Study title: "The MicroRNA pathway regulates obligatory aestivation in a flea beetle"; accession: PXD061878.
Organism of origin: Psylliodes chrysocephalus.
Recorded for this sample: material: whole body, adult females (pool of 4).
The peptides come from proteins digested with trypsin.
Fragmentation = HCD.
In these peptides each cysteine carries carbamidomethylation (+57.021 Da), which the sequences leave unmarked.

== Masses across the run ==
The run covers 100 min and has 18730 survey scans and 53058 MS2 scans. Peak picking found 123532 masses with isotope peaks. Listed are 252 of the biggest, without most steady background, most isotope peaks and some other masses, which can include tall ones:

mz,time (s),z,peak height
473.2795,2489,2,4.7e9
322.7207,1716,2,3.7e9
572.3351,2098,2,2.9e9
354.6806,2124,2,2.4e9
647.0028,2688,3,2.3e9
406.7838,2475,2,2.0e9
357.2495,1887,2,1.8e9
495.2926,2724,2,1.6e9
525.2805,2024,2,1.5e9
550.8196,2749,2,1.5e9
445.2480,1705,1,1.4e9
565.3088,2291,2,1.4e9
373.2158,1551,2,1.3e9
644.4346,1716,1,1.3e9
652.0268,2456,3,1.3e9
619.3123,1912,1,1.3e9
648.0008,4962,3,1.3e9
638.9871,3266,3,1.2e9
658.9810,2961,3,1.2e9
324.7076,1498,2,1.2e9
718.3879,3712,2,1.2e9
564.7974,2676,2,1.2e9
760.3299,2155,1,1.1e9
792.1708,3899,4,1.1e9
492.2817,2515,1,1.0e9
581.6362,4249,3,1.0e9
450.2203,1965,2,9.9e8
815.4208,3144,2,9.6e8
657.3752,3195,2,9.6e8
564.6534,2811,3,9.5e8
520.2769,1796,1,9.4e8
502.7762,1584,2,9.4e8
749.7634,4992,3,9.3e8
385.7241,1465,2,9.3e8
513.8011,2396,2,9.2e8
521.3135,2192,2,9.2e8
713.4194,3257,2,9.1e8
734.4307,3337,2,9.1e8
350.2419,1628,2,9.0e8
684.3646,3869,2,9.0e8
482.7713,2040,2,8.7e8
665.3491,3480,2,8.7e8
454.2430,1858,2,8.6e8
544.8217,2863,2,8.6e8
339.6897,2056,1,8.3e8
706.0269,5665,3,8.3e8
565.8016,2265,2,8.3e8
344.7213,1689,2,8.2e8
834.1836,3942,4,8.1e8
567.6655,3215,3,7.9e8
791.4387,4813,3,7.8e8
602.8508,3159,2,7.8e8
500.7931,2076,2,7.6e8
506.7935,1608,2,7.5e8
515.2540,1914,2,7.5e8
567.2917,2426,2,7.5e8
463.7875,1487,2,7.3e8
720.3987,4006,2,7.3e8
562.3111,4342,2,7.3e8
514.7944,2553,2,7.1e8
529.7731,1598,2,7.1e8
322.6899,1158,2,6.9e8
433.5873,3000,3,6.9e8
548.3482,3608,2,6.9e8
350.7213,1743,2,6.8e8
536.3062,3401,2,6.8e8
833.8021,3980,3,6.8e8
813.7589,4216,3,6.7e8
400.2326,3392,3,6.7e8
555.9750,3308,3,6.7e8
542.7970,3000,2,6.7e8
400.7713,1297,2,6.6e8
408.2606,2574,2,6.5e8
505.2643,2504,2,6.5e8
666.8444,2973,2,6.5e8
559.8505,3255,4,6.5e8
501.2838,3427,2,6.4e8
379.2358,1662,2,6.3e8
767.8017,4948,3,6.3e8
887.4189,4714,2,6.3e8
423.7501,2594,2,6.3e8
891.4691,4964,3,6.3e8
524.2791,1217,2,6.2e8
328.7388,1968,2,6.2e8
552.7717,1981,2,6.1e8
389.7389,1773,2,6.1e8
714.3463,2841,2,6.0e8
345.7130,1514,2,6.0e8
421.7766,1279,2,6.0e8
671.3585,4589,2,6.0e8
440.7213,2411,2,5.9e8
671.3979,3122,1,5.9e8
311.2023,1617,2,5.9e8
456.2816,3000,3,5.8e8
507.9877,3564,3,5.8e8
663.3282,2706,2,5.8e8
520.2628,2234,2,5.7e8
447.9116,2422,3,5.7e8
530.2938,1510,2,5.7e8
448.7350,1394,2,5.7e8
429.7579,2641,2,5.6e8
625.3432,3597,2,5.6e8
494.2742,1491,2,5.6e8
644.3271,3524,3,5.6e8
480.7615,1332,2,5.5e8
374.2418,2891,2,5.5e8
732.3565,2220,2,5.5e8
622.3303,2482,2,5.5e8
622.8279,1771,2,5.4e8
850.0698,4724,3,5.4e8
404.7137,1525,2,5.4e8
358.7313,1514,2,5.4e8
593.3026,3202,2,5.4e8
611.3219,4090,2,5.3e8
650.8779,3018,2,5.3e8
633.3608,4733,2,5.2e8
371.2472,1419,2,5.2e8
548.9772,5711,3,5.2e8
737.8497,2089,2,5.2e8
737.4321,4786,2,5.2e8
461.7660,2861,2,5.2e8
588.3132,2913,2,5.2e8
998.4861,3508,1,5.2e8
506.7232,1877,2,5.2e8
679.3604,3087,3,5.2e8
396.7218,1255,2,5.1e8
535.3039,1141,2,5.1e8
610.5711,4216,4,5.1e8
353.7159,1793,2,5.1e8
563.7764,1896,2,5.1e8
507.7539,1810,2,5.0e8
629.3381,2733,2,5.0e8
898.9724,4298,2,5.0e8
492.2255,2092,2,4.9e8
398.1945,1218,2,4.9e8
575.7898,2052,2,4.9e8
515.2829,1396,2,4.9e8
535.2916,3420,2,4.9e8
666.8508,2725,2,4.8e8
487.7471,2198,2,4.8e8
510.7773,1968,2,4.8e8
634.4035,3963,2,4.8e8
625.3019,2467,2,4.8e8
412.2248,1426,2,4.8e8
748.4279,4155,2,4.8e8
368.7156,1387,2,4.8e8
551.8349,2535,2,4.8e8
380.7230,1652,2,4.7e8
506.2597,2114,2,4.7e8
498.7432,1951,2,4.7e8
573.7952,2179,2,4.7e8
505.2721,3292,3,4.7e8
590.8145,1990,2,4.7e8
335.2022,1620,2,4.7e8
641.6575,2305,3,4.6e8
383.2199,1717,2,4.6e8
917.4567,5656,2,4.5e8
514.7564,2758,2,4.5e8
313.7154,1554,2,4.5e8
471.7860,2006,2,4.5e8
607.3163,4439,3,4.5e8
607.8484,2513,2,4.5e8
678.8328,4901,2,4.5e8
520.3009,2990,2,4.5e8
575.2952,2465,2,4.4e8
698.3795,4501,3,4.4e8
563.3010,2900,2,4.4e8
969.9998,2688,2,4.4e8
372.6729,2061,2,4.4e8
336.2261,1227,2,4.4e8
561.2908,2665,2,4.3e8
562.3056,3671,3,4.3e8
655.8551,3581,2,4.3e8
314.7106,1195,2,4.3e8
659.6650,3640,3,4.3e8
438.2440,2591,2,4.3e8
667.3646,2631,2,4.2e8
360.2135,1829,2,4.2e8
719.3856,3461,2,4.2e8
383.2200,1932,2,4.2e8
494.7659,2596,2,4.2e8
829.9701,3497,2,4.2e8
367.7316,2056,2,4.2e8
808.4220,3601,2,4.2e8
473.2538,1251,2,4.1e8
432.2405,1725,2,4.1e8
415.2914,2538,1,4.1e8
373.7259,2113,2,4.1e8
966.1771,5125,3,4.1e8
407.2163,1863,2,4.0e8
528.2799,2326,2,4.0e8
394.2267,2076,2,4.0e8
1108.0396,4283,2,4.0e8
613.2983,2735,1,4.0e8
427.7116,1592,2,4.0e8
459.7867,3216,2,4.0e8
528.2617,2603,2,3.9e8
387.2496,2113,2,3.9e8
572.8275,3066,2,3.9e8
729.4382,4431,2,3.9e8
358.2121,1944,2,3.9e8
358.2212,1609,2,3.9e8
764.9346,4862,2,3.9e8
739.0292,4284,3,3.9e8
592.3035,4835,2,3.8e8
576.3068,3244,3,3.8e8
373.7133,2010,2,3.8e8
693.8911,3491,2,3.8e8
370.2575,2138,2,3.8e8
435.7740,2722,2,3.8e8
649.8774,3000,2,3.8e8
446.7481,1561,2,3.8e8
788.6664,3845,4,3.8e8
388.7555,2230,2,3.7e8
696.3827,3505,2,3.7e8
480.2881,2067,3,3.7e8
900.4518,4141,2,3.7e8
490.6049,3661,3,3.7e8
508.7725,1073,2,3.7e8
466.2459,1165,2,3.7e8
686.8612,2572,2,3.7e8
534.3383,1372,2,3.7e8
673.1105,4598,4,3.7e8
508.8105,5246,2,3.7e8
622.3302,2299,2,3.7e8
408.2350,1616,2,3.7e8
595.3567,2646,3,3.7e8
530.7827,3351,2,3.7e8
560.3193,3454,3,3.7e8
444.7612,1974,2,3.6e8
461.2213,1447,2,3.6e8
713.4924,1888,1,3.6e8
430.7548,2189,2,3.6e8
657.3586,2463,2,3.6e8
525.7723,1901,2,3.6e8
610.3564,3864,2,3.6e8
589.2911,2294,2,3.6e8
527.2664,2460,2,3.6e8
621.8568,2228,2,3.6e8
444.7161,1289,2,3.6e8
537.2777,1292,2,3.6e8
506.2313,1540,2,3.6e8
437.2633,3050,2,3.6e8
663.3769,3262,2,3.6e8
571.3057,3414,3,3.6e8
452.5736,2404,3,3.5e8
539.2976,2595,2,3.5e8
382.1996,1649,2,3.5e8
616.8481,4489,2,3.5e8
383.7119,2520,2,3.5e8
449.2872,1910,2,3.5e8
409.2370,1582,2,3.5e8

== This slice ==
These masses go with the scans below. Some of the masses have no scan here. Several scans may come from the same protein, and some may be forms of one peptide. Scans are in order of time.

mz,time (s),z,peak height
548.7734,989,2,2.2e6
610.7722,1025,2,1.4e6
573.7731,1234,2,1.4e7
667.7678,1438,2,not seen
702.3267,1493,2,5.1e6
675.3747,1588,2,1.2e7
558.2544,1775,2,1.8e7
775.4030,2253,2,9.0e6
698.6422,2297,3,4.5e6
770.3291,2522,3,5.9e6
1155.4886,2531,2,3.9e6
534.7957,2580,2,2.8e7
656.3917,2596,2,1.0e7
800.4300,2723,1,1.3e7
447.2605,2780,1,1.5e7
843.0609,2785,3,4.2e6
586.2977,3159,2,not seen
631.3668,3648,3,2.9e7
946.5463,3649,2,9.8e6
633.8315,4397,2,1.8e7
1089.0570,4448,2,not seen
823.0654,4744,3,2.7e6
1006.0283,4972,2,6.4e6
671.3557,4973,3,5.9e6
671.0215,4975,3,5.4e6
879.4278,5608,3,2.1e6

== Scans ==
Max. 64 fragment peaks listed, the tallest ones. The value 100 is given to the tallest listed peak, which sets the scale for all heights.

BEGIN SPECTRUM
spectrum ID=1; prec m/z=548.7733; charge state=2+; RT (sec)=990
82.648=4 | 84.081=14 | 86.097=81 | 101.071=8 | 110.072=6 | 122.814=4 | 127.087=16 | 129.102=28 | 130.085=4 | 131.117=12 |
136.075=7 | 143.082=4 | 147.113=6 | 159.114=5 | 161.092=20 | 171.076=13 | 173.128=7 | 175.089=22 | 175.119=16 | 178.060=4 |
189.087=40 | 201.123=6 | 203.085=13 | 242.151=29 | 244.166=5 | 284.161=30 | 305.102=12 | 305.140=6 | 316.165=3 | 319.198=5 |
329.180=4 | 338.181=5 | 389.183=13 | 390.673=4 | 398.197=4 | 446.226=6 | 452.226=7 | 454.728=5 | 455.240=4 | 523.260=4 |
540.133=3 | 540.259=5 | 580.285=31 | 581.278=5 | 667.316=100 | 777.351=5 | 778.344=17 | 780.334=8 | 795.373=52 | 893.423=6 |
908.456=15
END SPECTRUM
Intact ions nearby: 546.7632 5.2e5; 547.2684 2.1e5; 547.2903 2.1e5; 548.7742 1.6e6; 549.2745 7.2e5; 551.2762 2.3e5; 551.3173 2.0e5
Call: TSLQSGANYR, probability 99%
Protein: EGF-like domain-containing protein (PSYICH_LOCUS3499, A0A9P0G6Z4)
Marked peaks: 667.316 -> y6, 86.097 -> imm L/I, 795.373 -> y7, 189.087 -> b2, 580.285 -> y5, 284.161 -> b3-H2O, 242.151 -> LQ internal, 161.092 -> a2, 778.344 -> y7-NH3, 175.119 -> y1, 908.456 -> y8, 171.076 -> b2-H2O, 389.183 -> y7-H2O^2+, 101.071 -> imm Q, 136.075 -> imm Y, 173.128 -> SL-CO internal, 452.226 -> y3, 201.123 -> SL internal, 338.181 -> y2, 454.728 -> y8^2+, 540.259 -> prec-NH3^2+, 523.260 -> y4, 329.180 -> SLQ internal

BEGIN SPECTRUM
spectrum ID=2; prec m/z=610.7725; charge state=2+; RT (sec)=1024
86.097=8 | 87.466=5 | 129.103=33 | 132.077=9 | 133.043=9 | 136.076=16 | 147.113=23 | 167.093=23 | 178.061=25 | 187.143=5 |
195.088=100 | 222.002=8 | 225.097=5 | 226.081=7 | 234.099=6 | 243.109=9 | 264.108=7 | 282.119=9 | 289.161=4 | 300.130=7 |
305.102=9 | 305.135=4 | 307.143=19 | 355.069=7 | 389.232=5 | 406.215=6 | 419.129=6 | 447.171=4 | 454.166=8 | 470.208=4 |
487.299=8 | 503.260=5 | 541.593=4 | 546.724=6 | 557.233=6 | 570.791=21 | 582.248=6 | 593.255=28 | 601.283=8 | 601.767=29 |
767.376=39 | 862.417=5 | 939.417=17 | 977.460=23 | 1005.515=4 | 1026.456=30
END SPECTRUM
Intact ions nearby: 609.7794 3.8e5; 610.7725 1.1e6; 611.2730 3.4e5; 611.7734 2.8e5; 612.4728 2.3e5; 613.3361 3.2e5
Call: GHSGDPLSYCK, probability 99%
Protein: EGF-like domain-containing protein (PSYICH_LOCUS3499, A0A9P0G6Z4)
Marked peaks: 195.088 -> b2, 767.376 -> y6, 129.103 -> y1-H2O, 1026.456 -> y9, 601.767 -> prec-H2O^2+, 147.113 -> y1, 167.093 -> a2, 307.143 -> y2, 939.417 -> y8, 136.076 -> imm Y, 133.043 -> imm C(cam), 282.119 -> b3, 86.097 -> imm L/I, 454.166 -> b5, 264.108 -> b3-H2O, 557.233 -> y4, 225.097 -> HS internal, 470.208 -> y3

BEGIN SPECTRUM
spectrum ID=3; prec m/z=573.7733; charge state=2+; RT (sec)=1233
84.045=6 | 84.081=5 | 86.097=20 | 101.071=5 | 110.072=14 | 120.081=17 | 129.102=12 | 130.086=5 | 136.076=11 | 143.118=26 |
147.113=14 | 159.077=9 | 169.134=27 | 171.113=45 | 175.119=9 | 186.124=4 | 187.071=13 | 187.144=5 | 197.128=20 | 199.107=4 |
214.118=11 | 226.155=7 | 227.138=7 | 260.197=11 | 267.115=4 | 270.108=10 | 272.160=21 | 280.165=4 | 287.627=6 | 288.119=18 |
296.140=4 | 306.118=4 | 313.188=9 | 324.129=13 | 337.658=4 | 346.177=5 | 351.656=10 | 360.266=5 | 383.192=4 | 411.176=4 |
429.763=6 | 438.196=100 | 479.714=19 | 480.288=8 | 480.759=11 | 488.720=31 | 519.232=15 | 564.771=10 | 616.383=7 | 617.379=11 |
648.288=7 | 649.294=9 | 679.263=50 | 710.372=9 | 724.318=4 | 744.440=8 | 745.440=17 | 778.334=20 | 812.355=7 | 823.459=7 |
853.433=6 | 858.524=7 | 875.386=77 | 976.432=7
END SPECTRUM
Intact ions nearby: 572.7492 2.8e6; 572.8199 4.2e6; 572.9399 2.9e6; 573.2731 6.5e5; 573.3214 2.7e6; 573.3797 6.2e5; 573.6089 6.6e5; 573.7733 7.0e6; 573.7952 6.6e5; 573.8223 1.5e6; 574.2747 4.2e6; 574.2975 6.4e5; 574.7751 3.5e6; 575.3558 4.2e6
Call: GLTPVCSCPR, probability 99%
Protein: EGF-like domain-containing protein (PSYICH_LOCUS3499, A0A9P0G6Z4)
Marked peaks: 438.196 -> y7^2+, 679.263 -> y5, 171.113 -> b2, 488.720 -> y8^2+, 169.134 -> PV-CO internal, 143.118 -> a2, 272.160 -> b3, 778.334 -> y6, 197.128 -> PV internal, 86.097 -> imm L/I, 479.714 -> y8-H2O^2+, 519.232 -> y4, 564.771 -> prec-H2O^2+, 175.119 -> y1, 976.432 -> y8, 199.107 -> TP internal

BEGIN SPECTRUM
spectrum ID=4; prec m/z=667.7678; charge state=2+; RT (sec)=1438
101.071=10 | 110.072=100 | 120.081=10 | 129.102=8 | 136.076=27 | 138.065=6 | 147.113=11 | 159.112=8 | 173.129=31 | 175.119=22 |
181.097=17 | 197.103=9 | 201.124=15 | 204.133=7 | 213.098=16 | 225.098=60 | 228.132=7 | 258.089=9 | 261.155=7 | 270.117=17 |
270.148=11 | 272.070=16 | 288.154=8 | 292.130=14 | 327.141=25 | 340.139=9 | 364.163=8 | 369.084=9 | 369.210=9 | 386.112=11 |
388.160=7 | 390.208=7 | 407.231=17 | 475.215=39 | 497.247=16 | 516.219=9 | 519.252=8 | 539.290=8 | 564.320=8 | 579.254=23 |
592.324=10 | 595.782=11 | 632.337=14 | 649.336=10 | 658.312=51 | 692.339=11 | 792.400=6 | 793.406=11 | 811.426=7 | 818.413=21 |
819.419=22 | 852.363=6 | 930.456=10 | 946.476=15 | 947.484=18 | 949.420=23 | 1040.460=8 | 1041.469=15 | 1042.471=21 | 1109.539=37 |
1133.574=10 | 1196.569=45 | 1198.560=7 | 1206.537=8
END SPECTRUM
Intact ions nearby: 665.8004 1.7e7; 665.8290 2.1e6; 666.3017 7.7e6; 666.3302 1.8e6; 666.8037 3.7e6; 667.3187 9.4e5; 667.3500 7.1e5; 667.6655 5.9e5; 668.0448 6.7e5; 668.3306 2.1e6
Call: CQ[Ammonia-loss]NPCLSQCGK, probability 50%; CQN[Ammonia-loss]PCLSQCGK, probability 25%; something unlisted, probability 25%
Protein: EGF-like domain-containing protein (PSYICH_LOCUS3499, A0A9P0G6Z4), if the peptide is right
Marked peaks (top candidate): 475.215 -> y8^2+, 949.420 -> y8, 579.254 -> y5, 272.070 -> b2, 147.113 -> y1, 386.112 -> b3, 692.339 -> y6, 101.071 -> imm Q, 369.084 -> b3-NH3, 364.163 -> y3, 129.102 -> y1-H2O, 204.133 -> y2, 852.363 -> y7

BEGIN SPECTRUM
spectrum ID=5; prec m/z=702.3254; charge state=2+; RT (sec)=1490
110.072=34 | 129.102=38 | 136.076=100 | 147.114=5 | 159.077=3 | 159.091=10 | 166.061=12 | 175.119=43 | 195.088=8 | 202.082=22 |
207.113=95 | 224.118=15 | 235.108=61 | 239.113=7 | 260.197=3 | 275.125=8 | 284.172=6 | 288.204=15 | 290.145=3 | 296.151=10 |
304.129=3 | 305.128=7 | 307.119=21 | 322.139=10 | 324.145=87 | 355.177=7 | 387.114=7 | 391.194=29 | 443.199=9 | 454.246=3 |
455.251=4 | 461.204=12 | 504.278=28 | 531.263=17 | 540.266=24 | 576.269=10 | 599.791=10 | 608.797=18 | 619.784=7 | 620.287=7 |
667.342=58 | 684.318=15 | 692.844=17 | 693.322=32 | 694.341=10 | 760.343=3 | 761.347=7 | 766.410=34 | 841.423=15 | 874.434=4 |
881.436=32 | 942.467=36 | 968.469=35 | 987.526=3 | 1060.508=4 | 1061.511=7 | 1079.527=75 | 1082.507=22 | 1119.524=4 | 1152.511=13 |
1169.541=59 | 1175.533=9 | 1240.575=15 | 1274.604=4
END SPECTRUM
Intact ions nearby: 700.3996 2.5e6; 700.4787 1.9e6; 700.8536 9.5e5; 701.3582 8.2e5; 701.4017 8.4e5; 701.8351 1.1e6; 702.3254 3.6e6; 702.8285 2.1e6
Call: YASNSDVYITDR, probability 99%
Protein: EGF-like domain-containing protein (PSYICH_LOCUS3499, A0A9P0G6Z4)
Marked peaks: 136.076 -> imm Y, 207.113 -> a2, 235.108 -> b2, 1169.541 -> y10, 667.342 -> y5, 175.119 -> y1, 968.469 -> y8, 766.410 -> y6, 693.322 -> prec-H2O^2+, 881.436 -> y7, 391.194 -> y3, 504.278 -> y4, 1082.507 -> y9, 202.082 -> SN internal, 1240.575 -> y11, 1152.511 -> y10-NH3, 322.139 -> b3, 576.269 -> y10-H2O^2+, 159.077 -> AS internal, 304.129 -> b3-H2O, 290.145 -> y2

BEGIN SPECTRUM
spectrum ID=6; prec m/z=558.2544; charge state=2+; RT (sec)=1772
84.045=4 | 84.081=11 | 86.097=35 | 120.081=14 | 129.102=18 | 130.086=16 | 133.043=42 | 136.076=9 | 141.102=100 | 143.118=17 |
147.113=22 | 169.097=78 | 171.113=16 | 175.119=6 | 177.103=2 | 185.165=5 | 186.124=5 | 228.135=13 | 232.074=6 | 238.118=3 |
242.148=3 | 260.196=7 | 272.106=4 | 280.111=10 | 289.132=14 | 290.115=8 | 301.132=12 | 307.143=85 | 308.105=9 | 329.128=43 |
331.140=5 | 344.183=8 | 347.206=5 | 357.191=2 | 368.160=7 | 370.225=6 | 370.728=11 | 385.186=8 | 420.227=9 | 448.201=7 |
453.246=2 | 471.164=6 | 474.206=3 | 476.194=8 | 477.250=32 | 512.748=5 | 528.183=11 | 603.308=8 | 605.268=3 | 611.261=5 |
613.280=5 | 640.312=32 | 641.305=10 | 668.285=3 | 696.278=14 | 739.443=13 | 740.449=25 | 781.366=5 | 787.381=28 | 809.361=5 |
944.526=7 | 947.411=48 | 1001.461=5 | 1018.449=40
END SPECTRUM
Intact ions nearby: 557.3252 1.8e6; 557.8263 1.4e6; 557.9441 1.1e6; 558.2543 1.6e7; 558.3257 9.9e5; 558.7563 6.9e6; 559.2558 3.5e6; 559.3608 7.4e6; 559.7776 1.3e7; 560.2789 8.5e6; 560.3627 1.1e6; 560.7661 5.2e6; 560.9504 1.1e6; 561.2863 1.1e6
Call: PACFYGICK, probability 99%
Protein: EGF-like domain-containing protein (PSYICH_LOCUS3499, A0A9P0G6Z4)
Marked peaks: 141.102 -> a2, 307.143 -> y2, 169.097 -> b2, 947.411 -> y7, 329.128 -> b3, 133.043 -> imm C(cam), 1018.449 -> y8, 86.097 -> imm L/I, 477.250 -> y4, 640.312 -> y5, 787.381 -> y6, 147.113 -> y1, 129.102 -> y1-H2O, 143.118 -> GI-CO internal, 171.113 -> GI internal, 130.086 -> y1-NH3, 289.132 -> y2-H2O, 120.081 -> imm F, 696.278 -> b6, 301.132 -> a3, 84.081 -> imm K-NH3, 280.111 -> CF-CO internal, 420.227 -> y3, 136.076 -> imm Y, 308.105 -> CF internal, 476.194 -> b4, 290.115 -> y2-NH3, 448.201 -> a4, 368.160 -> FYG internal, 232.074 -> AC internal, 781.366 -> a7, 809.361 -> b7, 474.206 -> y7^2+, 668.285 -> a6

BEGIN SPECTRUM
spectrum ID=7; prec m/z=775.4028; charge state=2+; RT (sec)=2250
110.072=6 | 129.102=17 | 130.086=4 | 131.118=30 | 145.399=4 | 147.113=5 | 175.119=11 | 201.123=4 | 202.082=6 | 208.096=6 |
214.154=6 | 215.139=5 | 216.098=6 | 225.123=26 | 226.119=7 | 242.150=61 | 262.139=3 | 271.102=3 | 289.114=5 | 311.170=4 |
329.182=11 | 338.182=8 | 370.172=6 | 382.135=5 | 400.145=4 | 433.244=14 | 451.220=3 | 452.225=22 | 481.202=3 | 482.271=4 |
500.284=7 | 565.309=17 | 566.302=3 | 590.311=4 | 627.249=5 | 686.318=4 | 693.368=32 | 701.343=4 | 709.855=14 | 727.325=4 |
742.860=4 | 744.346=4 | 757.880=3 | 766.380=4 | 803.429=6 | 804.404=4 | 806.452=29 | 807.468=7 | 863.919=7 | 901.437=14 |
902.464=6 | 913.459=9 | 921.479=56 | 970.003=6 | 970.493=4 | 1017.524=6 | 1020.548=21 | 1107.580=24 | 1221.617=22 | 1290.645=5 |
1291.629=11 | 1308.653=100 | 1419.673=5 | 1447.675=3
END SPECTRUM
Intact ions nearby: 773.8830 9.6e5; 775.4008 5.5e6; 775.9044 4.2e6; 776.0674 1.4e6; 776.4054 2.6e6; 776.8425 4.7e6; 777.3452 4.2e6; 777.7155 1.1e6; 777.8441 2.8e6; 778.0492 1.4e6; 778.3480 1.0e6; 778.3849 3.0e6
Call: IQSNSVDIQINYR, probability 99%
Protein: Methylosome subunit pICln (PSYICH_LOCUS1337, A0A9P0CI06)
Marked peaks: 1308.653 -> y11, 242.150 -> b2, 921.479 -> y7, 693.368 -> y5, 806.452 -> y6, 225.123 -> b2-NH3, 1107.580 -> y9, 452.225 -> y3, 1221.617 -> y10, 1020.548 -> y8, 565.309 -> y4, 709.855 -> y12-H2O^2+, 1291.629 -> y11-NH3, 329.182 -> b3, 175.119 -> y1, 338.182 -> y2, 214.154 -> a2, 216.098 -> QS internal, 202.082 -> SN internal, 1290.645 -> y11-H2O, 289.114 -> SNS internal, 744.346 -> b7, 311.170 -> b3-H2O, 727.325 -> b7-NH3, 271.102 -> SNS-H2O internal

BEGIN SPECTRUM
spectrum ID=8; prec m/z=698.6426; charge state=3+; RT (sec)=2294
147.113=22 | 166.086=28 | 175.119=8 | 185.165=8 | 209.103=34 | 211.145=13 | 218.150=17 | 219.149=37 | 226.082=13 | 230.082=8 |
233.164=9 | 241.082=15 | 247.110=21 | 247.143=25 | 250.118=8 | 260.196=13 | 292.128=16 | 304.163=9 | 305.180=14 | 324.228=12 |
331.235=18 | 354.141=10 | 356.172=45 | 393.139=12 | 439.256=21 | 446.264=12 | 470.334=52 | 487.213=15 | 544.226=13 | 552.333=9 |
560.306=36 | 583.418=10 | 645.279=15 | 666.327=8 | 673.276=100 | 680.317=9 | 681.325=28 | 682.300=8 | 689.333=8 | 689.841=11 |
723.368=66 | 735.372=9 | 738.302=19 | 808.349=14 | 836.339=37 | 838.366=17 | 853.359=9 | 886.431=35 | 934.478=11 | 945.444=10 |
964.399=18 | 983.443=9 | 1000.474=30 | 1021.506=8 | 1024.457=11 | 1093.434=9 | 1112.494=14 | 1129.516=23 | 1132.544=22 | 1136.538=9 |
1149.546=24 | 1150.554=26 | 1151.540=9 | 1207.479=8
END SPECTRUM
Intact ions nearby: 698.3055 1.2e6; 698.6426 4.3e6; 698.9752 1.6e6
Call: AHFMGEYQENYYNDLAK as its M+1 isotope, probability 99%
Protein: Flavin-containing monooxygenase (PSYICH_LOCUS2990, A0A9P0CP88)
Marked peaks: 673.276 -> b6, 723.368 -> y6, 356.172 -> b3, 836.339 -> b7, 560.306 -> y5, 886.431 -> y7, 209.103 -> b2, 1000.474 -> y8, 1129.516 -> y9, 147.113 -> y1, 964.399 -> b8, 331.235 -> y3, 218.150 -> y2, 292.128 -> YQ internal, 487.213 -> b4, 645.279 -> a6, 1112.494 -> y9-NH3, 808.349 -> a7, 446.264 -> y4, 393.139 -> YND internal, 1093.434 -> b9, 983.443 -> y8-NH3, 1207.479 -> b10

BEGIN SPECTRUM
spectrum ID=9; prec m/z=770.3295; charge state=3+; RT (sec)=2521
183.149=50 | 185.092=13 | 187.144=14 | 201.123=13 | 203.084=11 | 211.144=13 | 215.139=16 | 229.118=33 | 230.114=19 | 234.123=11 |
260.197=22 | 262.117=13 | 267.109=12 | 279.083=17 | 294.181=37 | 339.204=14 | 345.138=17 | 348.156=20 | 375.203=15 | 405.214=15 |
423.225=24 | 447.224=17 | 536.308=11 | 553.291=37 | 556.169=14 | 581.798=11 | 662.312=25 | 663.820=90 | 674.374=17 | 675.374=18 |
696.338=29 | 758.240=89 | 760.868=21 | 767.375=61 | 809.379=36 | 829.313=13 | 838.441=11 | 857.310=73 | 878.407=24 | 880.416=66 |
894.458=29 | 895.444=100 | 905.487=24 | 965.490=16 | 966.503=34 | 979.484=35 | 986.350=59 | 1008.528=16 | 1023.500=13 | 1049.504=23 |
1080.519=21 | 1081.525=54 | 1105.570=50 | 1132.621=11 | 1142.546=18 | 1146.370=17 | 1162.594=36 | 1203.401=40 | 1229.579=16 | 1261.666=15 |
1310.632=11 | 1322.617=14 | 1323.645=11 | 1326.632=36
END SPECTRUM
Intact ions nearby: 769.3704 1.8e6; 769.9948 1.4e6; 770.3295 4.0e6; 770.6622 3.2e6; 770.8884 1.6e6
Call: HECESDVECGPIQACIEFK as its M+1 isotope, probability 99%
Protein: EGF-like domain-containing protein (PSYICH_LOCUS3499, A0A9P0G6Z4)
Marked peaks: 895.444 -> y7, 758.240 -> b6, 857.310 -> b7, 767.375 -> y6, 986.350 -> b8, 1105.570 -> y9, 183.149 -> PI-CO internal, 1203.401 -> b10, 553.291 -> y9^2+, 294.181 -> y2, 1162.594 -> y10, 229.118 -> VE internal, 696.338 -> y5, 423.225 -> y3, 878.407 -> y7-NH3, 1146.370 -> b9, 1008.528 -> y8, 405.214 -> y3-H2O, 1322.617 -> y11, 339.204 -> PIQ internal, 201.123 -> VE-CO internal, 211.144 -> PI internal, 829.313 -> a7, 267.109 -> b2, 536.308 -> y4, 581.798 -> y10^2+

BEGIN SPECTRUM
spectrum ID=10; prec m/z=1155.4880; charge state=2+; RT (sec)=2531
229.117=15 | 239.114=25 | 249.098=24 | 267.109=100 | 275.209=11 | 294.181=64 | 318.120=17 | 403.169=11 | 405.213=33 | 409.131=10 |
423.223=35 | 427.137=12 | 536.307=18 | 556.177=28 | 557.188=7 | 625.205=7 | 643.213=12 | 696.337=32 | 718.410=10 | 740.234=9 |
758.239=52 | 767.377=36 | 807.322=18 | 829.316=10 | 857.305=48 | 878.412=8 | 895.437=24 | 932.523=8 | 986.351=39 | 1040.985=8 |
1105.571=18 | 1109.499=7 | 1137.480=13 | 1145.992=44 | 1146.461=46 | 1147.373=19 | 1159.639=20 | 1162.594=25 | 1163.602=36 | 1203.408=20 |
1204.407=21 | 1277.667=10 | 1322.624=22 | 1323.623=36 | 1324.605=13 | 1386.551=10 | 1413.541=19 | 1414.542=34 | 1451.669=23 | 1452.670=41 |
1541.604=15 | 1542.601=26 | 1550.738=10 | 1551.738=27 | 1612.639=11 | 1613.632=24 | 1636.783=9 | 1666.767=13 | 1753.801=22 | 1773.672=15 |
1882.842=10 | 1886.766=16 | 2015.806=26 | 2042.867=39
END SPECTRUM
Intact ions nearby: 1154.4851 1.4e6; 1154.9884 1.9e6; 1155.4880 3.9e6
Call: HECESDVECGPIQACIEFK as its M+2 isotope, probability 99%
Protein: EGF-like domain-containing protein (PSYICH_LOCUS3499, A0A9P0G6Z4)
Marked peaks: 267.109 -> b2, 294.181 -> y2, 758.239 -> b6, 857.305 -> b7, 1452.670 -> y12 isotope, 986.351 -> b8, 767.377 -> y6, 1163.602 -> y10 isotope, 1323.623 -> y11 isotope, 423.223 -> y3, 1414.542 -> b12 isotope, 405.213 -> y3-H2O, 696.337 -> y5, 556.177 -> b4, 1551.738 -> y13 isotope, 1542.601 -> b13 isotope, 239.114 -> a2, 1162.594 -> y10, 249.098 -> b2-H2O, 895.437 -> y7, 1613.632 -> b14 isotope, 1451.669 -> y12, 1322.624 -> y11, 1204.407 -> b10 isotope, 1203.408 -> b10, 1413.541 -> b12, 536.307 -> y4, 1105.571 -> y9, 229.117 -> VE internal, 1541.604 -> b13, 643.213 -> b5, 427.137 -> b3, 1612.639 -> b14, 829.316 -> a7, 1550.738 -> y13, 409.131 -> b3-H2O, 740.234 -> b6-H2O, 878.412 -> y7-NH3, 625.205 -> b5-H2O

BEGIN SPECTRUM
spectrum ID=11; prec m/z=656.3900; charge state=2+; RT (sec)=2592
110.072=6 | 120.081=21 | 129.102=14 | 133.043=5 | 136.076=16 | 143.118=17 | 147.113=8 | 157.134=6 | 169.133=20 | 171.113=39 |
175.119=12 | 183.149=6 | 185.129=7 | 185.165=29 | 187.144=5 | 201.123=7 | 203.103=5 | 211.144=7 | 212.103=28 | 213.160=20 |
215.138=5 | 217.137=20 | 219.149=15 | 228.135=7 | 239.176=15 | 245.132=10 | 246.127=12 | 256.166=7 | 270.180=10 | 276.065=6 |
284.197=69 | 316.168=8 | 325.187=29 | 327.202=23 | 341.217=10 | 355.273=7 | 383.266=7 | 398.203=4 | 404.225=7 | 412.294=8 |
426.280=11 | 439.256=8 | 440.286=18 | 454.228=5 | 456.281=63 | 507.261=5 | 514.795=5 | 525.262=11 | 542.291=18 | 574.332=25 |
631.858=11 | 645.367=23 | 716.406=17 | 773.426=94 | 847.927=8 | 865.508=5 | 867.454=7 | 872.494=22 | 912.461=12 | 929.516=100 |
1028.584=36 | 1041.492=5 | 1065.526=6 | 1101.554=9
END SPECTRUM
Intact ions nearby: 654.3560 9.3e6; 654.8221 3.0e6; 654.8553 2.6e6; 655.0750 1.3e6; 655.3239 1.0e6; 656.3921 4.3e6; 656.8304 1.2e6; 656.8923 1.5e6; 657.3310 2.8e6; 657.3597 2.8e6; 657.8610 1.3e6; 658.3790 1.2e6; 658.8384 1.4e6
Call: VAIVGVGAAGLASAR, probability 99%
Protein: Flavin-containing monooxygenase (PSYICH_LOCUS2990, A0A9P0CP88)
Marked peaks: 929.516 -> y11, 773.426 -> y9, 284.197 -> b3, 171.113 -> b2, 1028.584 -> y12, 185.165 -> IV-CO internal, 574.332 -> y6, 645.367 -> y7, 872.494 -> y10, 213.160 -> IV internal, 440.286 -> b5, 143.118 -> a2, 716.406 -> y8, 175.119 -> y1, 270.180 -> IVG internal, 341.217 -> AIVG internal, 412.294 -> a5, 185.129 -> AI internal, 383.266 -> b4, 355.273 -> a4, 404.225 -> y4, 256.166 -> VGV internal, 228.135 -> VGA internal, 157.134 -> AI-CO internal, 514.795 -> y12^2+

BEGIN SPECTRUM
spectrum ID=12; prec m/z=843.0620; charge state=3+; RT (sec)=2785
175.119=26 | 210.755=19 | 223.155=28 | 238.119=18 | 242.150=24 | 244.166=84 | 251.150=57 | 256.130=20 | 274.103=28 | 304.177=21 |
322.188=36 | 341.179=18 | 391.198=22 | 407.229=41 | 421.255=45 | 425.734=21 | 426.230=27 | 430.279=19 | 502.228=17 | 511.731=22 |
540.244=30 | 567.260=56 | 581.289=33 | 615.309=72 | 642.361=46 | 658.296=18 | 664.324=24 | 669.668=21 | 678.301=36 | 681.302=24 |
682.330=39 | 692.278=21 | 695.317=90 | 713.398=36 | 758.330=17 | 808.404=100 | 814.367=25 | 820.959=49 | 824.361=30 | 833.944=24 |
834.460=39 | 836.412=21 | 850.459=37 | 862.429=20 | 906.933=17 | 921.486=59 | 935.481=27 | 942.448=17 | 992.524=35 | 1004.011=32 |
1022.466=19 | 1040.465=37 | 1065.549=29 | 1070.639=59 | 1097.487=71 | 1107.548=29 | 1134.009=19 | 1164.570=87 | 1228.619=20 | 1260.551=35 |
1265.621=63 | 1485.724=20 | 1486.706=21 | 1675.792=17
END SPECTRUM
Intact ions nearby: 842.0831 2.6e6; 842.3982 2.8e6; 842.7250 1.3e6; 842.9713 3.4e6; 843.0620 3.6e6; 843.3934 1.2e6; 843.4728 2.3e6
Call: HLAVCTCPTGYTGDALIQCYPK as its M+2 isotope, probability 99%
Protein: EGF-like domain-containing protein (PSYICH_LOCUS3499, A0A9P0G6Z4)
Marked peaks: 808.404 -> y6, 695.317 -> y5, 1164.570 -> y10, 244.166 -> y2, 1097.487 -> b10, 1265.621 -> y11, 921.486 -> y7, 251.150 -> b2, 567.260 -> y4, 421.255 -> b4, 407.229 -> y3, 682.330 -> b6, 1040.465 -> b9, 322.188 -> b3, 1260.551 -> b11, 992.524 -> y8, 581.289 -> b5, 824.361 -> b7-H2O, 540.244 -> b10-H2O^2+, 1107.548 -> y9, 223.155 -> a2, 274.103 -> TGD internal, 664.324 -> b6-H2O, 242.150 -> IQ internal, 681.302 -> b12^2+, 511.731 -> b9-H2O^2+, 304.177 -> b3-H2O, 256.130 -> PTG internal, 238.119 -> PTG-H2O internal

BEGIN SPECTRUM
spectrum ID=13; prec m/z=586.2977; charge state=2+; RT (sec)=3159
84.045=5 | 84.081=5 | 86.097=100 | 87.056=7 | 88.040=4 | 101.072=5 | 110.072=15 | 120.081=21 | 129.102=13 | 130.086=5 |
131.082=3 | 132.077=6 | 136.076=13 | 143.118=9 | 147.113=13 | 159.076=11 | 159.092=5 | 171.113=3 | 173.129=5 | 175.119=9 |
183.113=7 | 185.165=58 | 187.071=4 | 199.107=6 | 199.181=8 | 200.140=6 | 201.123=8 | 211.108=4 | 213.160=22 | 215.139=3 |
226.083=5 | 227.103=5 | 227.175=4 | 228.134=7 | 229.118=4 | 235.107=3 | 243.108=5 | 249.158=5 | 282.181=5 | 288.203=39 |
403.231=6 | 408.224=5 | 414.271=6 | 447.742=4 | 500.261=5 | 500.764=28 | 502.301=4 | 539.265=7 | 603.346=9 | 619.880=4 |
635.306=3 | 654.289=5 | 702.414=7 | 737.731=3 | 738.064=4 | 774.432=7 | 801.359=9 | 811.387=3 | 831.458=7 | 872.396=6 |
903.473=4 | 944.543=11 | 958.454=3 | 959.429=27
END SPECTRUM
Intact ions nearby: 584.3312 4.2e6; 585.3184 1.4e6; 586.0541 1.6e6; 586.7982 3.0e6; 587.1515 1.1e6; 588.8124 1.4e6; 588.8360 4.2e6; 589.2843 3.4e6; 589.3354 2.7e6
Call: VLSAFDMNFK, probability 90%
Protein: Charged multivesicular body protein 7 (PSYICH_LOCUS9583, A0A9P0D2T3)
Marked peaks: 86.097 -> imm L/I, 185.165 -> a2, 959.429 -> y8, 213.160 -> b2, 120.081 -> imm F, 147.113 -> y1, 129.102 -> y1-H2O, 159.076 -> SA internal, 801.359 -> y6, 201.123 -> LS internal, 183.113 -> LS-H2O internal, 539.265 -> y4, 87.056 -> imm N, 872.396 -> y7, 173.129 -> LS-CO internal, 654.289 -> y5, 84.081 -> imm K-NH3, 408.224 -> y3, 130.086 -> y1-NH3, 282.181 -> b3-H2O, 88.040 -> imm D, 131.082 -> SA-CO internal

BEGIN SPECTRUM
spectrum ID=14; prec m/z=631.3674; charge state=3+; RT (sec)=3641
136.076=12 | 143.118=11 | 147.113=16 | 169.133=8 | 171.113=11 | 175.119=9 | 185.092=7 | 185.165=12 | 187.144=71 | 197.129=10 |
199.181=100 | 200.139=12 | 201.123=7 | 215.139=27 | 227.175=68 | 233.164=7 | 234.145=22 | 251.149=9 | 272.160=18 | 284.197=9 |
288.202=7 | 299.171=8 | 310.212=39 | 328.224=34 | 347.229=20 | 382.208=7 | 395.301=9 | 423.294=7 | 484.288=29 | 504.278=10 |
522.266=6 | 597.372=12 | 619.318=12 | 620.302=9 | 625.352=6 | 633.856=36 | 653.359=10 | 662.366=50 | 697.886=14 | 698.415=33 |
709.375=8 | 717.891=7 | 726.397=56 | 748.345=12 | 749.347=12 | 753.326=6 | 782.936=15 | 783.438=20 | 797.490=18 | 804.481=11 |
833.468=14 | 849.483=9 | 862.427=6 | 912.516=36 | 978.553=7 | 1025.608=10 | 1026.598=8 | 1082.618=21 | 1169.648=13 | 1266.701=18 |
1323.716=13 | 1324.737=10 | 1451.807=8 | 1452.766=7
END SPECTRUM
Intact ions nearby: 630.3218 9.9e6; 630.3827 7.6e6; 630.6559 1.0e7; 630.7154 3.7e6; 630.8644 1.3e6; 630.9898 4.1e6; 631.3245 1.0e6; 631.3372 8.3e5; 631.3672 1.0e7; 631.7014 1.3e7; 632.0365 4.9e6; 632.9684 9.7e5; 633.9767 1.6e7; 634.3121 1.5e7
Call: ILTIGAGPSGLDVTLHLSK, probability 99%
Protein: Flavin-containing monooxygenase (PSYICH_LOCUS2990, A0A9P0CP88)
Marked peaks: 199.181 -> a2, 187.144 -> LT-CO internal, 227.175 -> b2, 726.397 -> y15^2+, 662.366 -> y13^2+, 310.212 -> b3-H2O, 633.856 -> y12^2+, 912.516 -> y8, 328.224 -> b3, 698.415 -> y6, 484.288 -> y4, 215.139 -> LT internal, 234.145 -> y2, 1082.618 -> y10, 783.438 -> y16^2+ isotope, 347.229 -> y3, 272.160 -> TIG internal, 1266.701 -> y12, 797.490 -> y7, 147.113 -> y1, 782.936 -> y16^2+, 833.468 -> y17^2+, 697.886 -> y14^2+, 1169.648 -> y11, 1323.716 -> y13, 597.372 -> y5, 171.113 -> IG internal, 143.118 -> IG-CO internal, 653.359 -> y13-H2O^2+, 197.129 -> LT-H2O internal, 1025.608 -> y9, 849.483 -> b10-H2O, 251.149 -> LH internal, 299.171 -> IGAG internal, 185.092 -> PS internal, 423.294 -> b4-H2O, 201.123 -> VT internal

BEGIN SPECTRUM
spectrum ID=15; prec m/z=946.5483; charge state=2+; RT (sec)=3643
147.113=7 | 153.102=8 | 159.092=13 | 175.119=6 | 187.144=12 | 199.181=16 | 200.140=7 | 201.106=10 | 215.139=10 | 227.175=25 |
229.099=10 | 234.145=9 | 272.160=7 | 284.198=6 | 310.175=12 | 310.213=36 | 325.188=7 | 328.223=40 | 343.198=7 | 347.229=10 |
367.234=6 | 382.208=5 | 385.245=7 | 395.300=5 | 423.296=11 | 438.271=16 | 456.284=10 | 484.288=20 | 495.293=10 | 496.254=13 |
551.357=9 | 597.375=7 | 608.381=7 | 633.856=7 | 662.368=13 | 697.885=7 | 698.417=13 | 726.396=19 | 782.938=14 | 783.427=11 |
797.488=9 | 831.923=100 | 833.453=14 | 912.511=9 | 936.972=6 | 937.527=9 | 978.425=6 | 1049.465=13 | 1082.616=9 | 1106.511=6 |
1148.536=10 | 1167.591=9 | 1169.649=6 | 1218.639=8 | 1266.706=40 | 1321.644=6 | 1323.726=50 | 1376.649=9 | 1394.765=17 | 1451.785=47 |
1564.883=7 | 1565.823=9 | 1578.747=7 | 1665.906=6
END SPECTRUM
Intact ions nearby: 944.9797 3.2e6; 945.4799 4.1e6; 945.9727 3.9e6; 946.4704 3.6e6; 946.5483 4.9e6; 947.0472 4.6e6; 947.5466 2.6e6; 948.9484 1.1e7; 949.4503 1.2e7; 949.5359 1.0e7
The same neutral mass as scan 14, at another charge and at about the same time. The peaks in common include scan 14's y11, y12, y12^2+, y13, y13^2+, y14^2+, y15^2+ and y16^2+.
Call: ILTIGAGPSGLDVTLHLSK, probability 99%
Protein: Flavin-containing monooxygenase (PSYICH_LOCUS2990, A0A9P0CP88)
Marked peaks: 1323.726 -> y13, 1451.785 -> y15, 1266.706 -> y12, 328.223 -> b3, 310.213 -> b3-H2O, 227.175 -> b2, 484.288 -> y4, 726.396 -> y15^2+, 1394.765 -> y14, 199.181 -> a2, 782.938 -> y16^2+, 662.368 -> y13^2+, 698.417 -> y6, 187.144 -> LT-CO internal, 423.296 -> b4-H2O, 215.139 -> LT internal, 347.229 -> y3, 1082.616 -> y10, 912.511 -> y8, 797.488 -> y7, 234.145 -> y2, 551.357 -> b6-H2O, 272.160 -> TIG internal, 385.245 -> LTIG internal, 147.113 -> y1, 597.375 -> y5, 633.856 -> y12^2+, 343.198 -> TIGA internal, 697.885 -> y14^2+, 608.381 -> b7-H2O, 1665.906 -> y17, 1169.649 -> y11

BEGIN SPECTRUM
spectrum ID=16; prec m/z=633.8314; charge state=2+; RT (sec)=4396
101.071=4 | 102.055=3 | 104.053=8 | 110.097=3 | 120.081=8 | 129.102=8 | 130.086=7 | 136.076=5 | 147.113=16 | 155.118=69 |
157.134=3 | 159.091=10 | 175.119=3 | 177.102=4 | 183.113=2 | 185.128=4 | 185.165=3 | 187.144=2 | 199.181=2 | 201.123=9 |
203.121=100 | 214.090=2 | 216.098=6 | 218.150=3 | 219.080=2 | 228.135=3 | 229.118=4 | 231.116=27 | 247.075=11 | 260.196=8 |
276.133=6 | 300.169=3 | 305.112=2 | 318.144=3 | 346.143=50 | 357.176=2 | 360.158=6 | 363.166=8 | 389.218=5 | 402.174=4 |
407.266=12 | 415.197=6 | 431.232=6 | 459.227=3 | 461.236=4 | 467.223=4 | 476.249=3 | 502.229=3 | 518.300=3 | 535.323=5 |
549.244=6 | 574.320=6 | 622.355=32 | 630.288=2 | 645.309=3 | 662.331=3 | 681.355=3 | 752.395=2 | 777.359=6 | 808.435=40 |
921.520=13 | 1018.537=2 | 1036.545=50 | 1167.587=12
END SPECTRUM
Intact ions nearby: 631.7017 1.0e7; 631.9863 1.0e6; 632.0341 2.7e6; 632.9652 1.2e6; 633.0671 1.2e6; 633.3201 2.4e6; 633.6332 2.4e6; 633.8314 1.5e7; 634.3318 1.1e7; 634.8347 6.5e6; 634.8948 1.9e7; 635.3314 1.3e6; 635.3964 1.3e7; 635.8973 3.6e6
Call: VMDLWSQFIK, probability 99%
Protein: Carboxylesterase type B domain-containing protein (PSYICH_LOCUS14334, A0A9P0DAW3)
Marked peaks: 203.121 -> a2, 346.143 -> b3, 1036.545 -> y8, 808.435 -> y6, 622.355 -> y5, 231.116 -> b2, 147.113 -> y1, 921.520 -> y7, 1167.587 -> y9, 407.266 -> y3, 247.075 -> MD internal, 159.091 -> imm W, 201.123 -> DL-CO internal, 363.166 -> SQF internal, 129.102 -> y1-H2O, 120.081 -> imm F, 260.196 -> y2, 104.053 -> imm M, 130.086 -> y1-NH3, 216.098 -> SQ internal, 415.197 -> DLW internal, 360.158 -> MDL internal, 549.244 -> WSQF internal, 276.133 -> QF internal, 431.232 -> a4, 535.323 -> y4, 389.218 -> QFI internal, 101.071 -> imm Q, 229.118 -> DL internal, 402.174 -> WSQ internal, 502.229 -> DLWS internal, 300.169 -> LW internal, 476.249 -> SQFI internal, 518.300 -> y4-NH3, 459.227 -> b4, 645.309 -> b5, 318.144 -> a3, 219.080 -> MD-CO internal, 1018.537 -> y8-H2O

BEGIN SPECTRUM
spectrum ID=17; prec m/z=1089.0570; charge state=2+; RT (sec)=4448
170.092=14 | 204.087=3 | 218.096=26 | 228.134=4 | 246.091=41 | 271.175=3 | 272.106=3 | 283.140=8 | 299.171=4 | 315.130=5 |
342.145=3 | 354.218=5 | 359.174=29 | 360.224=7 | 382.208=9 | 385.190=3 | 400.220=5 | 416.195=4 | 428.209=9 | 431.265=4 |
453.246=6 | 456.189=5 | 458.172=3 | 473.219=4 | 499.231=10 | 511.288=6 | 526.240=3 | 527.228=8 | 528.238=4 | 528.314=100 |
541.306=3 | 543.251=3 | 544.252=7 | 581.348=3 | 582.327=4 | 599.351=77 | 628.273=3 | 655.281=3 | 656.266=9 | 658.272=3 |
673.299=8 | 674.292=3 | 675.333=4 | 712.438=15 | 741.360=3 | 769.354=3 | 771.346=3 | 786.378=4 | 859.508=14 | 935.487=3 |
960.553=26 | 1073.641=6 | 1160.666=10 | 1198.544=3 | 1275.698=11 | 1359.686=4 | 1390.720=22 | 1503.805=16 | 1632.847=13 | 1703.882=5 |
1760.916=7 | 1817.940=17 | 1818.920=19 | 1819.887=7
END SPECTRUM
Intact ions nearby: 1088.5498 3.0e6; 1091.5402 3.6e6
Call: no confident match

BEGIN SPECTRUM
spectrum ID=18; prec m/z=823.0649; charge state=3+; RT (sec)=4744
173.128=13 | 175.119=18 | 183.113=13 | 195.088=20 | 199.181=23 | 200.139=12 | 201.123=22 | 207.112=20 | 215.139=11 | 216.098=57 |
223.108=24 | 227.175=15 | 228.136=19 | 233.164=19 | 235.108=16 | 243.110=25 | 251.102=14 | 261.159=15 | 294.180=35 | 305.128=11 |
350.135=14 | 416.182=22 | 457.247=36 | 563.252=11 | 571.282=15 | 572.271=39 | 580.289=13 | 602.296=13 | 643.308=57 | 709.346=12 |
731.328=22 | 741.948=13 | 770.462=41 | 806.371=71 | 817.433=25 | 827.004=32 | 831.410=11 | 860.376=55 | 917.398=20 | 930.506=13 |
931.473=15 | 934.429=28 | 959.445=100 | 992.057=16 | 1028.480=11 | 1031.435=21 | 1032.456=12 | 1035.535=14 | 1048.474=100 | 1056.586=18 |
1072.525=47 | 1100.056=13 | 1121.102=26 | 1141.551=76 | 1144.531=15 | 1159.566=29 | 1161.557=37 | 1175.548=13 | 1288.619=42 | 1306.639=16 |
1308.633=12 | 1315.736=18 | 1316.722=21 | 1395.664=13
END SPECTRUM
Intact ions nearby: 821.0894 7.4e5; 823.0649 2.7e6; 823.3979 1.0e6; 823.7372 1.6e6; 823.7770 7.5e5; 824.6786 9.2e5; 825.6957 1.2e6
Call: SYLTHEEVLSFLNQYADYFK, probability 99%
Protein: Flavin-containing monooxygenase (PSYICH_LOCUS2990, A0A9P0CP88)
Marked peaks: 1048.474 -> y8, 959.445 -> b8, 1141.551 -> b10-H2O, 806.371 -> y6, 643.308 -> y5, 860.376 -> b7, 1072.525 -> b9, 1288.619 -> b11-H2O, 572.271 -> y4, 1161.557 -> y9, 457.247 -> y3, 294.180 -> y2, 1159.566 -> b10, 934.429 -> y7, 243.110 -> NQ internal, 223.108 -> a2, 731.328 -> b6, 201.123 -> LS internal, 1031.435 -> y8-NH3, 917.398 -> y7-NH3, 207.112 -> SF-CO internal, 233.164 -> FL-CO internal, 228.136 -> LN internal, 235.108 -> SF internal, 1306.639 -> b11, 571.282 -> b10-H2O^2+, 261.159 -> FL internal, 1144.531 -> y9-NH3, 251.102 -> b2, 350.135 -> YAD internal, 183.113 -> LS-H2O internal, 580.289 -> b10^2+, 173.128 -> LS-CO internal, 602.296 -> b5, 1395.664 -> y11, 200.139 -> LN-CO internal, 1308.633 -> y10, 215.139 -> LT internal, 831.410 -> b14^2+

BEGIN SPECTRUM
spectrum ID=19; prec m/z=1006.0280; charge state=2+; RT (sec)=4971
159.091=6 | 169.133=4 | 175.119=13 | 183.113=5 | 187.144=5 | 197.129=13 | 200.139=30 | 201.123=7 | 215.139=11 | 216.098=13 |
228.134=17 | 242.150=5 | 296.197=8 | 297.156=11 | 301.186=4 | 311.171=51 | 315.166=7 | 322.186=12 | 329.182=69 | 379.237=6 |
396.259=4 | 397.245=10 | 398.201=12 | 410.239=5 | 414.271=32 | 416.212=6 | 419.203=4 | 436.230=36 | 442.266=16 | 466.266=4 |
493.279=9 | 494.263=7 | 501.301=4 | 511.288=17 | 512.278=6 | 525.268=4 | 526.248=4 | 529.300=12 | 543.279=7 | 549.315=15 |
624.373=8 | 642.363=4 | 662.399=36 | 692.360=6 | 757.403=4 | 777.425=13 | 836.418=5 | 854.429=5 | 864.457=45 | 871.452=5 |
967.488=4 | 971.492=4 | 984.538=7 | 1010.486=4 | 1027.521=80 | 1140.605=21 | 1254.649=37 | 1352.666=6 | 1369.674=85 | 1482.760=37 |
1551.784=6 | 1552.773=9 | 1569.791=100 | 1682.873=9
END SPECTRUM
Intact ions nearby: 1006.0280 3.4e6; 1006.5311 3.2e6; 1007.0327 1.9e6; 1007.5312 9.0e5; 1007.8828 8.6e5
Call: LTNISIDNLYSDLINFR, probability 99%
Protein: Flavin-containing monooxygenase (PSYICH_LOCUS2990, A0A9P0CP88)
Marked peaks: 1569.791 -> y13, 1369.674 -> y11, 1027.521 -> y8, 329.182 -> b3, 311.171 -> b3-H2O, 864.457 -> y7, 1254.649 -> y10, 1482.760 -> y12, 436.230 -> y3, 662.399 -> y5, 414.271 -> a4, 200.139 -> NI-CO internal, 1140.605 -> y9, 511.288 -> b5-H2O, 228.134 -> NI internal, 442.266 -> b4, 549.315 -> y4, 175.119 -> y1, 197.129 -> b2-H2O, 777.425 -> y6, 216.098 -> TN internal, 322.186 -> y2, 529.300 -> b5, 215.139 -> b2, 297.156 -> NIS-H2O internal, 1682.873 -> y14, 1552.773 -> y13-NH3, 624.373 -> b6-H2O, 201.123 -> IS internal, 315.166 -> NIS internal, 984.538 -> b9, 416.212 -> TNIS internal, 1551.784 -> y13-H2O, 183.113 -> IS-H2O internal, 854.429 -> b8-NH3, 187.144 -> a2, 871.452 -> b8, 301.186 -> a3, 501.301 -> a5, 757.403 -> b7, 1010.486 -> y8-NH3, 419.203 -> y3-NH3

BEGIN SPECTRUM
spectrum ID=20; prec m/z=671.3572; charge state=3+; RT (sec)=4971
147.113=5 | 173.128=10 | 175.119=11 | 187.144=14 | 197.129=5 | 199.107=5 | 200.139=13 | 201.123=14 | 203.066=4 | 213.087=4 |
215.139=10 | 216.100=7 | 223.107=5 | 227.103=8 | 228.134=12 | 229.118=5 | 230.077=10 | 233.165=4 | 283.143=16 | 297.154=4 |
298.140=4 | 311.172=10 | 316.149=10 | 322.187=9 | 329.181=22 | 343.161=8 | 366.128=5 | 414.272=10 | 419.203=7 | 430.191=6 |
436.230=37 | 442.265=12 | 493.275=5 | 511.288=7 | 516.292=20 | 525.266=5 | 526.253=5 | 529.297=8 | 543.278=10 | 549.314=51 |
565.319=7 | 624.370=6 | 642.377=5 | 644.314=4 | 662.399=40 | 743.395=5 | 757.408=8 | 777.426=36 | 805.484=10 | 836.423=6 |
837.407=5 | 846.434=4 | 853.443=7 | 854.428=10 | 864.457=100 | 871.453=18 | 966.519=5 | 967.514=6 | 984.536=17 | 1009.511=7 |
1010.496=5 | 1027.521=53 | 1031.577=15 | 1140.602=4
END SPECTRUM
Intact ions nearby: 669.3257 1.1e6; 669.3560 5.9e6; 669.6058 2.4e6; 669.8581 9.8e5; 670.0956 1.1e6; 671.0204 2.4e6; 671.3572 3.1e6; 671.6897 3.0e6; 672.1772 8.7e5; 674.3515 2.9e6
Call: LTNISIDNLYSDLINFR as its M+1 isotope, probability 99%
Protein: Flavin-containing monooxygenase (PSYICH_LOCUS2990, A0A9P0CP88)
Marked peaks: 864.457 -> y7, 1027.521 -> y8, 549.314 -> y4, 662.399 -> y5, 436.230 -> y3, 777.426 -> y6, 329.181 -> b3, 871.453 -> b8, 984.536 -> b9, 201.123 -> IS internal, 187.144 -> a2, 200.139 -> NI-CO internal, 442.265 -> b4, 228.134 -> NI internal, 175.119 -> y1, 311.172 -> b3-H2O, 215.139 -> b2, 414.272 -> a4, 316.149 -> SID internal, 173.128 -> IS-CO internal, 854.428 -> b8-NH3, 230.077 -> DN internal, 322.187 -> y2, 529.297 -> b5, 343.161 -> IDN internal, 757.408 -> b7, 511.288 -> b5-H2O, 1009.511 -> y8-H2O, 853.443 -> b8-H2O, 419.203 -> y3-NH3, 216.100 -> TN internal, 967.514 -> b9-NH3, 624.370 -> b6-H2O, 430.191 -> SIDN internal, 197.129 -> b2-H2O, 229.118 -> ID internal, 1010.496 -> y8-NH3, 642.377 -> b6, 966.519 -> b9-H2O, 366.128 -> YSD internal, 1140.602 -> y9, 203.066 -> SD internal, 298.140 -> SID-H2O internal

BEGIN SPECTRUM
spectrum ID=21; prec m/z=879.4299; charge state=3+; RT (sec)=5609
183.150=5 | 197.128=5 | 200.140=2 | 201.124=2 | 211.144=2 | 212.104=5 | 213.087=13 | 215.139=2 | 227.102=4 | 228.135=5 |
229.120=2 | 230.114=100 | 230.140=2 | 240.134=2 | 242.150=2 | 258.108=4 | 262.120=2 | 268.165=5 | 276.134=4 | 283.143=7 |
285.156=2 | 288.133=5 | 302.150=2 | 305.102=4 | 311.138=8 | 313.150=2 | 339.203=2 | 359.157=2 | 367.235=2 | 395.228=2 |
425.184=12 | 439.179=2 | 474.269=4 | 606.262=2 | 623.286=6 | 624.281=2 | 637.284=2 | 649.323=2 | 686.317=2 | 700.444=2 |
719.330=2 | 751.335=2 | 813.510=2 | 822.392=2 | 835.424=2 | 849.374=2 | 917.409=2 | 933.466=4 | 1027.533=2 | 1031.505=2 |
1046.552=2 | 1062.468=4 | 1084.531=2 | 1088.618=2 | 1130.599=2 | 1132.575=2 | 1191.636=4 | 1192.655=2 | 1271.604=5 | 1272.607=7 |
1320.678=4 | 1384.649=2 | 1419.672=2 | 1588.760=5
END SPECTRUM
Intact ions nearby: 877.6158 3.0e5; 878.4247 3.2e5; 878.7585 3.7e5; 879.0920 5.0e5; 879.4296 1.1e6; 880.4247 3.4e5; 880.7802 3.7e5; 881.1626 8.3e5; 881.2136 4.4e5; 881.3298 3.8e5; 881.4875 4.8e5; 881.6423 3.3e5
Call: unidentified

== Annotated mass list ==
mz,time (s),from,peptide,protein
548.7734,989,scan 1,TSLQSGANYR,EGF-like domain-containing protein (A0A9P0G6Z4)
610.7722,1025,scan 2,GHSGDPLSYCK,EGF-like domain-containing protein (A0A9P0G6Z4)
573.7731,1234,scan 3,GLTPVCSCPR,EGF-like domain-containing protein (A0A9P0G6Z4)
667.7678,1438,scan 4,CQ[Ammonia-loss]NPCLSQCGK (uncertain),"EGF-like domain-containing protein (A0A9P0G6Z4), if the peptide is right"
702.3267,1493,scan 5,YASNSDVYITDR,EGF-like domain-containing protein (A0A9P0G6Z4)
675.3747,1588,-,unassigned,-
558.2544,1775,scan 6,PACFYGICK,EGF-like domain-containing protein (A0A9P0G6Z4)
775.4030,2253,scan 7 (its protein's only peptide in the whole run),IQSNSVDIQINYR,Methylosome subunit pICln (A0A9P0CI06) (rests on one peptide)
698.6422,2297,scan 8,AHFMGEYQENYYNDLAK as its M+1 isotope,Flavin-containing monooxygenase (A0A9P0CP88)
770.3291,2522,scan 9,HECESDVECGPIQACIEFK as its M+1 isotope,EGF-like domain-containing protein (A0A9P0G6Z4)
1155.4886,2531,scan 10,HECESDVECGPIQACIEFK as its M+2 isotope,EGF-like domain-containing protein (A0A9P0G6Z4)
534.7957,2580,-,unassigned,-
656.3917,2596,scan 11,VAIVGVGAAGLASAR,Flavin-containing monooxygenase (A0A9P0CP88)
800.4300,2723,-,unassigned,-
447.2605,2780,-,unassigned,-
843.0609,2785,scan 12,HLAVCTCPTGYTGDALIQCYPK as its M+2 isotope,EGF-like domain-containing protein (A0A9P0G6Z4)
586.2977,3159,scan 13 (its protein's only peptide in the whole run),VLSAFDMNFK,Charged multivesicular body protein 7 (A0A9P0D2T3) (rests on one peptide)
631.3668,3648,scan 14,ILTIGAGPSGLDVTLHLSK,Flavin-containing monooxygenase (A0A9P0CP88)
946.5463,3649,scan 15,ILTIGAGPSGLDVTLHLSK,Flavin-containing monooxygenase (A0A9P0CP88)
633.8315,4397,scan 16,VMDLWSQFIK,Carboxylesterase type B domain-containing protein (A0A9P0DAW3)
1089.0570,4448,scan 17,unassigned,-
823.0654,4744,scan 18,SYLTHEEVLSFLNQYADYFK,Flavin-containing monooxygenase (A0A9P0CP88)
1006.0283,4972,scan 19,LTNISIDNLYSDLINFR,Flavin-containing monooxygenase (A0A9P0CP88)
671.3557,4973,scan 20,LTNISIDNLYSDLINFR as its M+1 isotope,Flavin-containing monooxygenase (A0A9P0CP88)
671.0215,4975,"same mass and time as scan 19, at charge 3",LTNISIDNLYSDLINFR,Flavin-containing monooxygenase (A0A9P0CP88)
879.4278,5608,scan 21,unassigned,-

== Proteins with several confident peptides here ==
- Scans 1, 2, 3, 5, 6, 9, 10 and 12: 7 peptides of EGF-like domain-containing protein (PSYICH_LOCUS3499, A0A9P0G6Z4). These scans cover residues 51-62, 66-75, 109-119, 222-240, 294-302, 319-328 and 427-448 of its 461 residues. Scan 4 may belong here too.
- Scans 8, 11, 14, 15, 18, 19 and 20: 5 peptides of Flavin-containing monooxygenase (PSYICH_LOCUS2990, A0A9P0CP88). These scans cover residues 3-17, 84-103, 187-205, 356-372 and 386-402 of its 418 residues.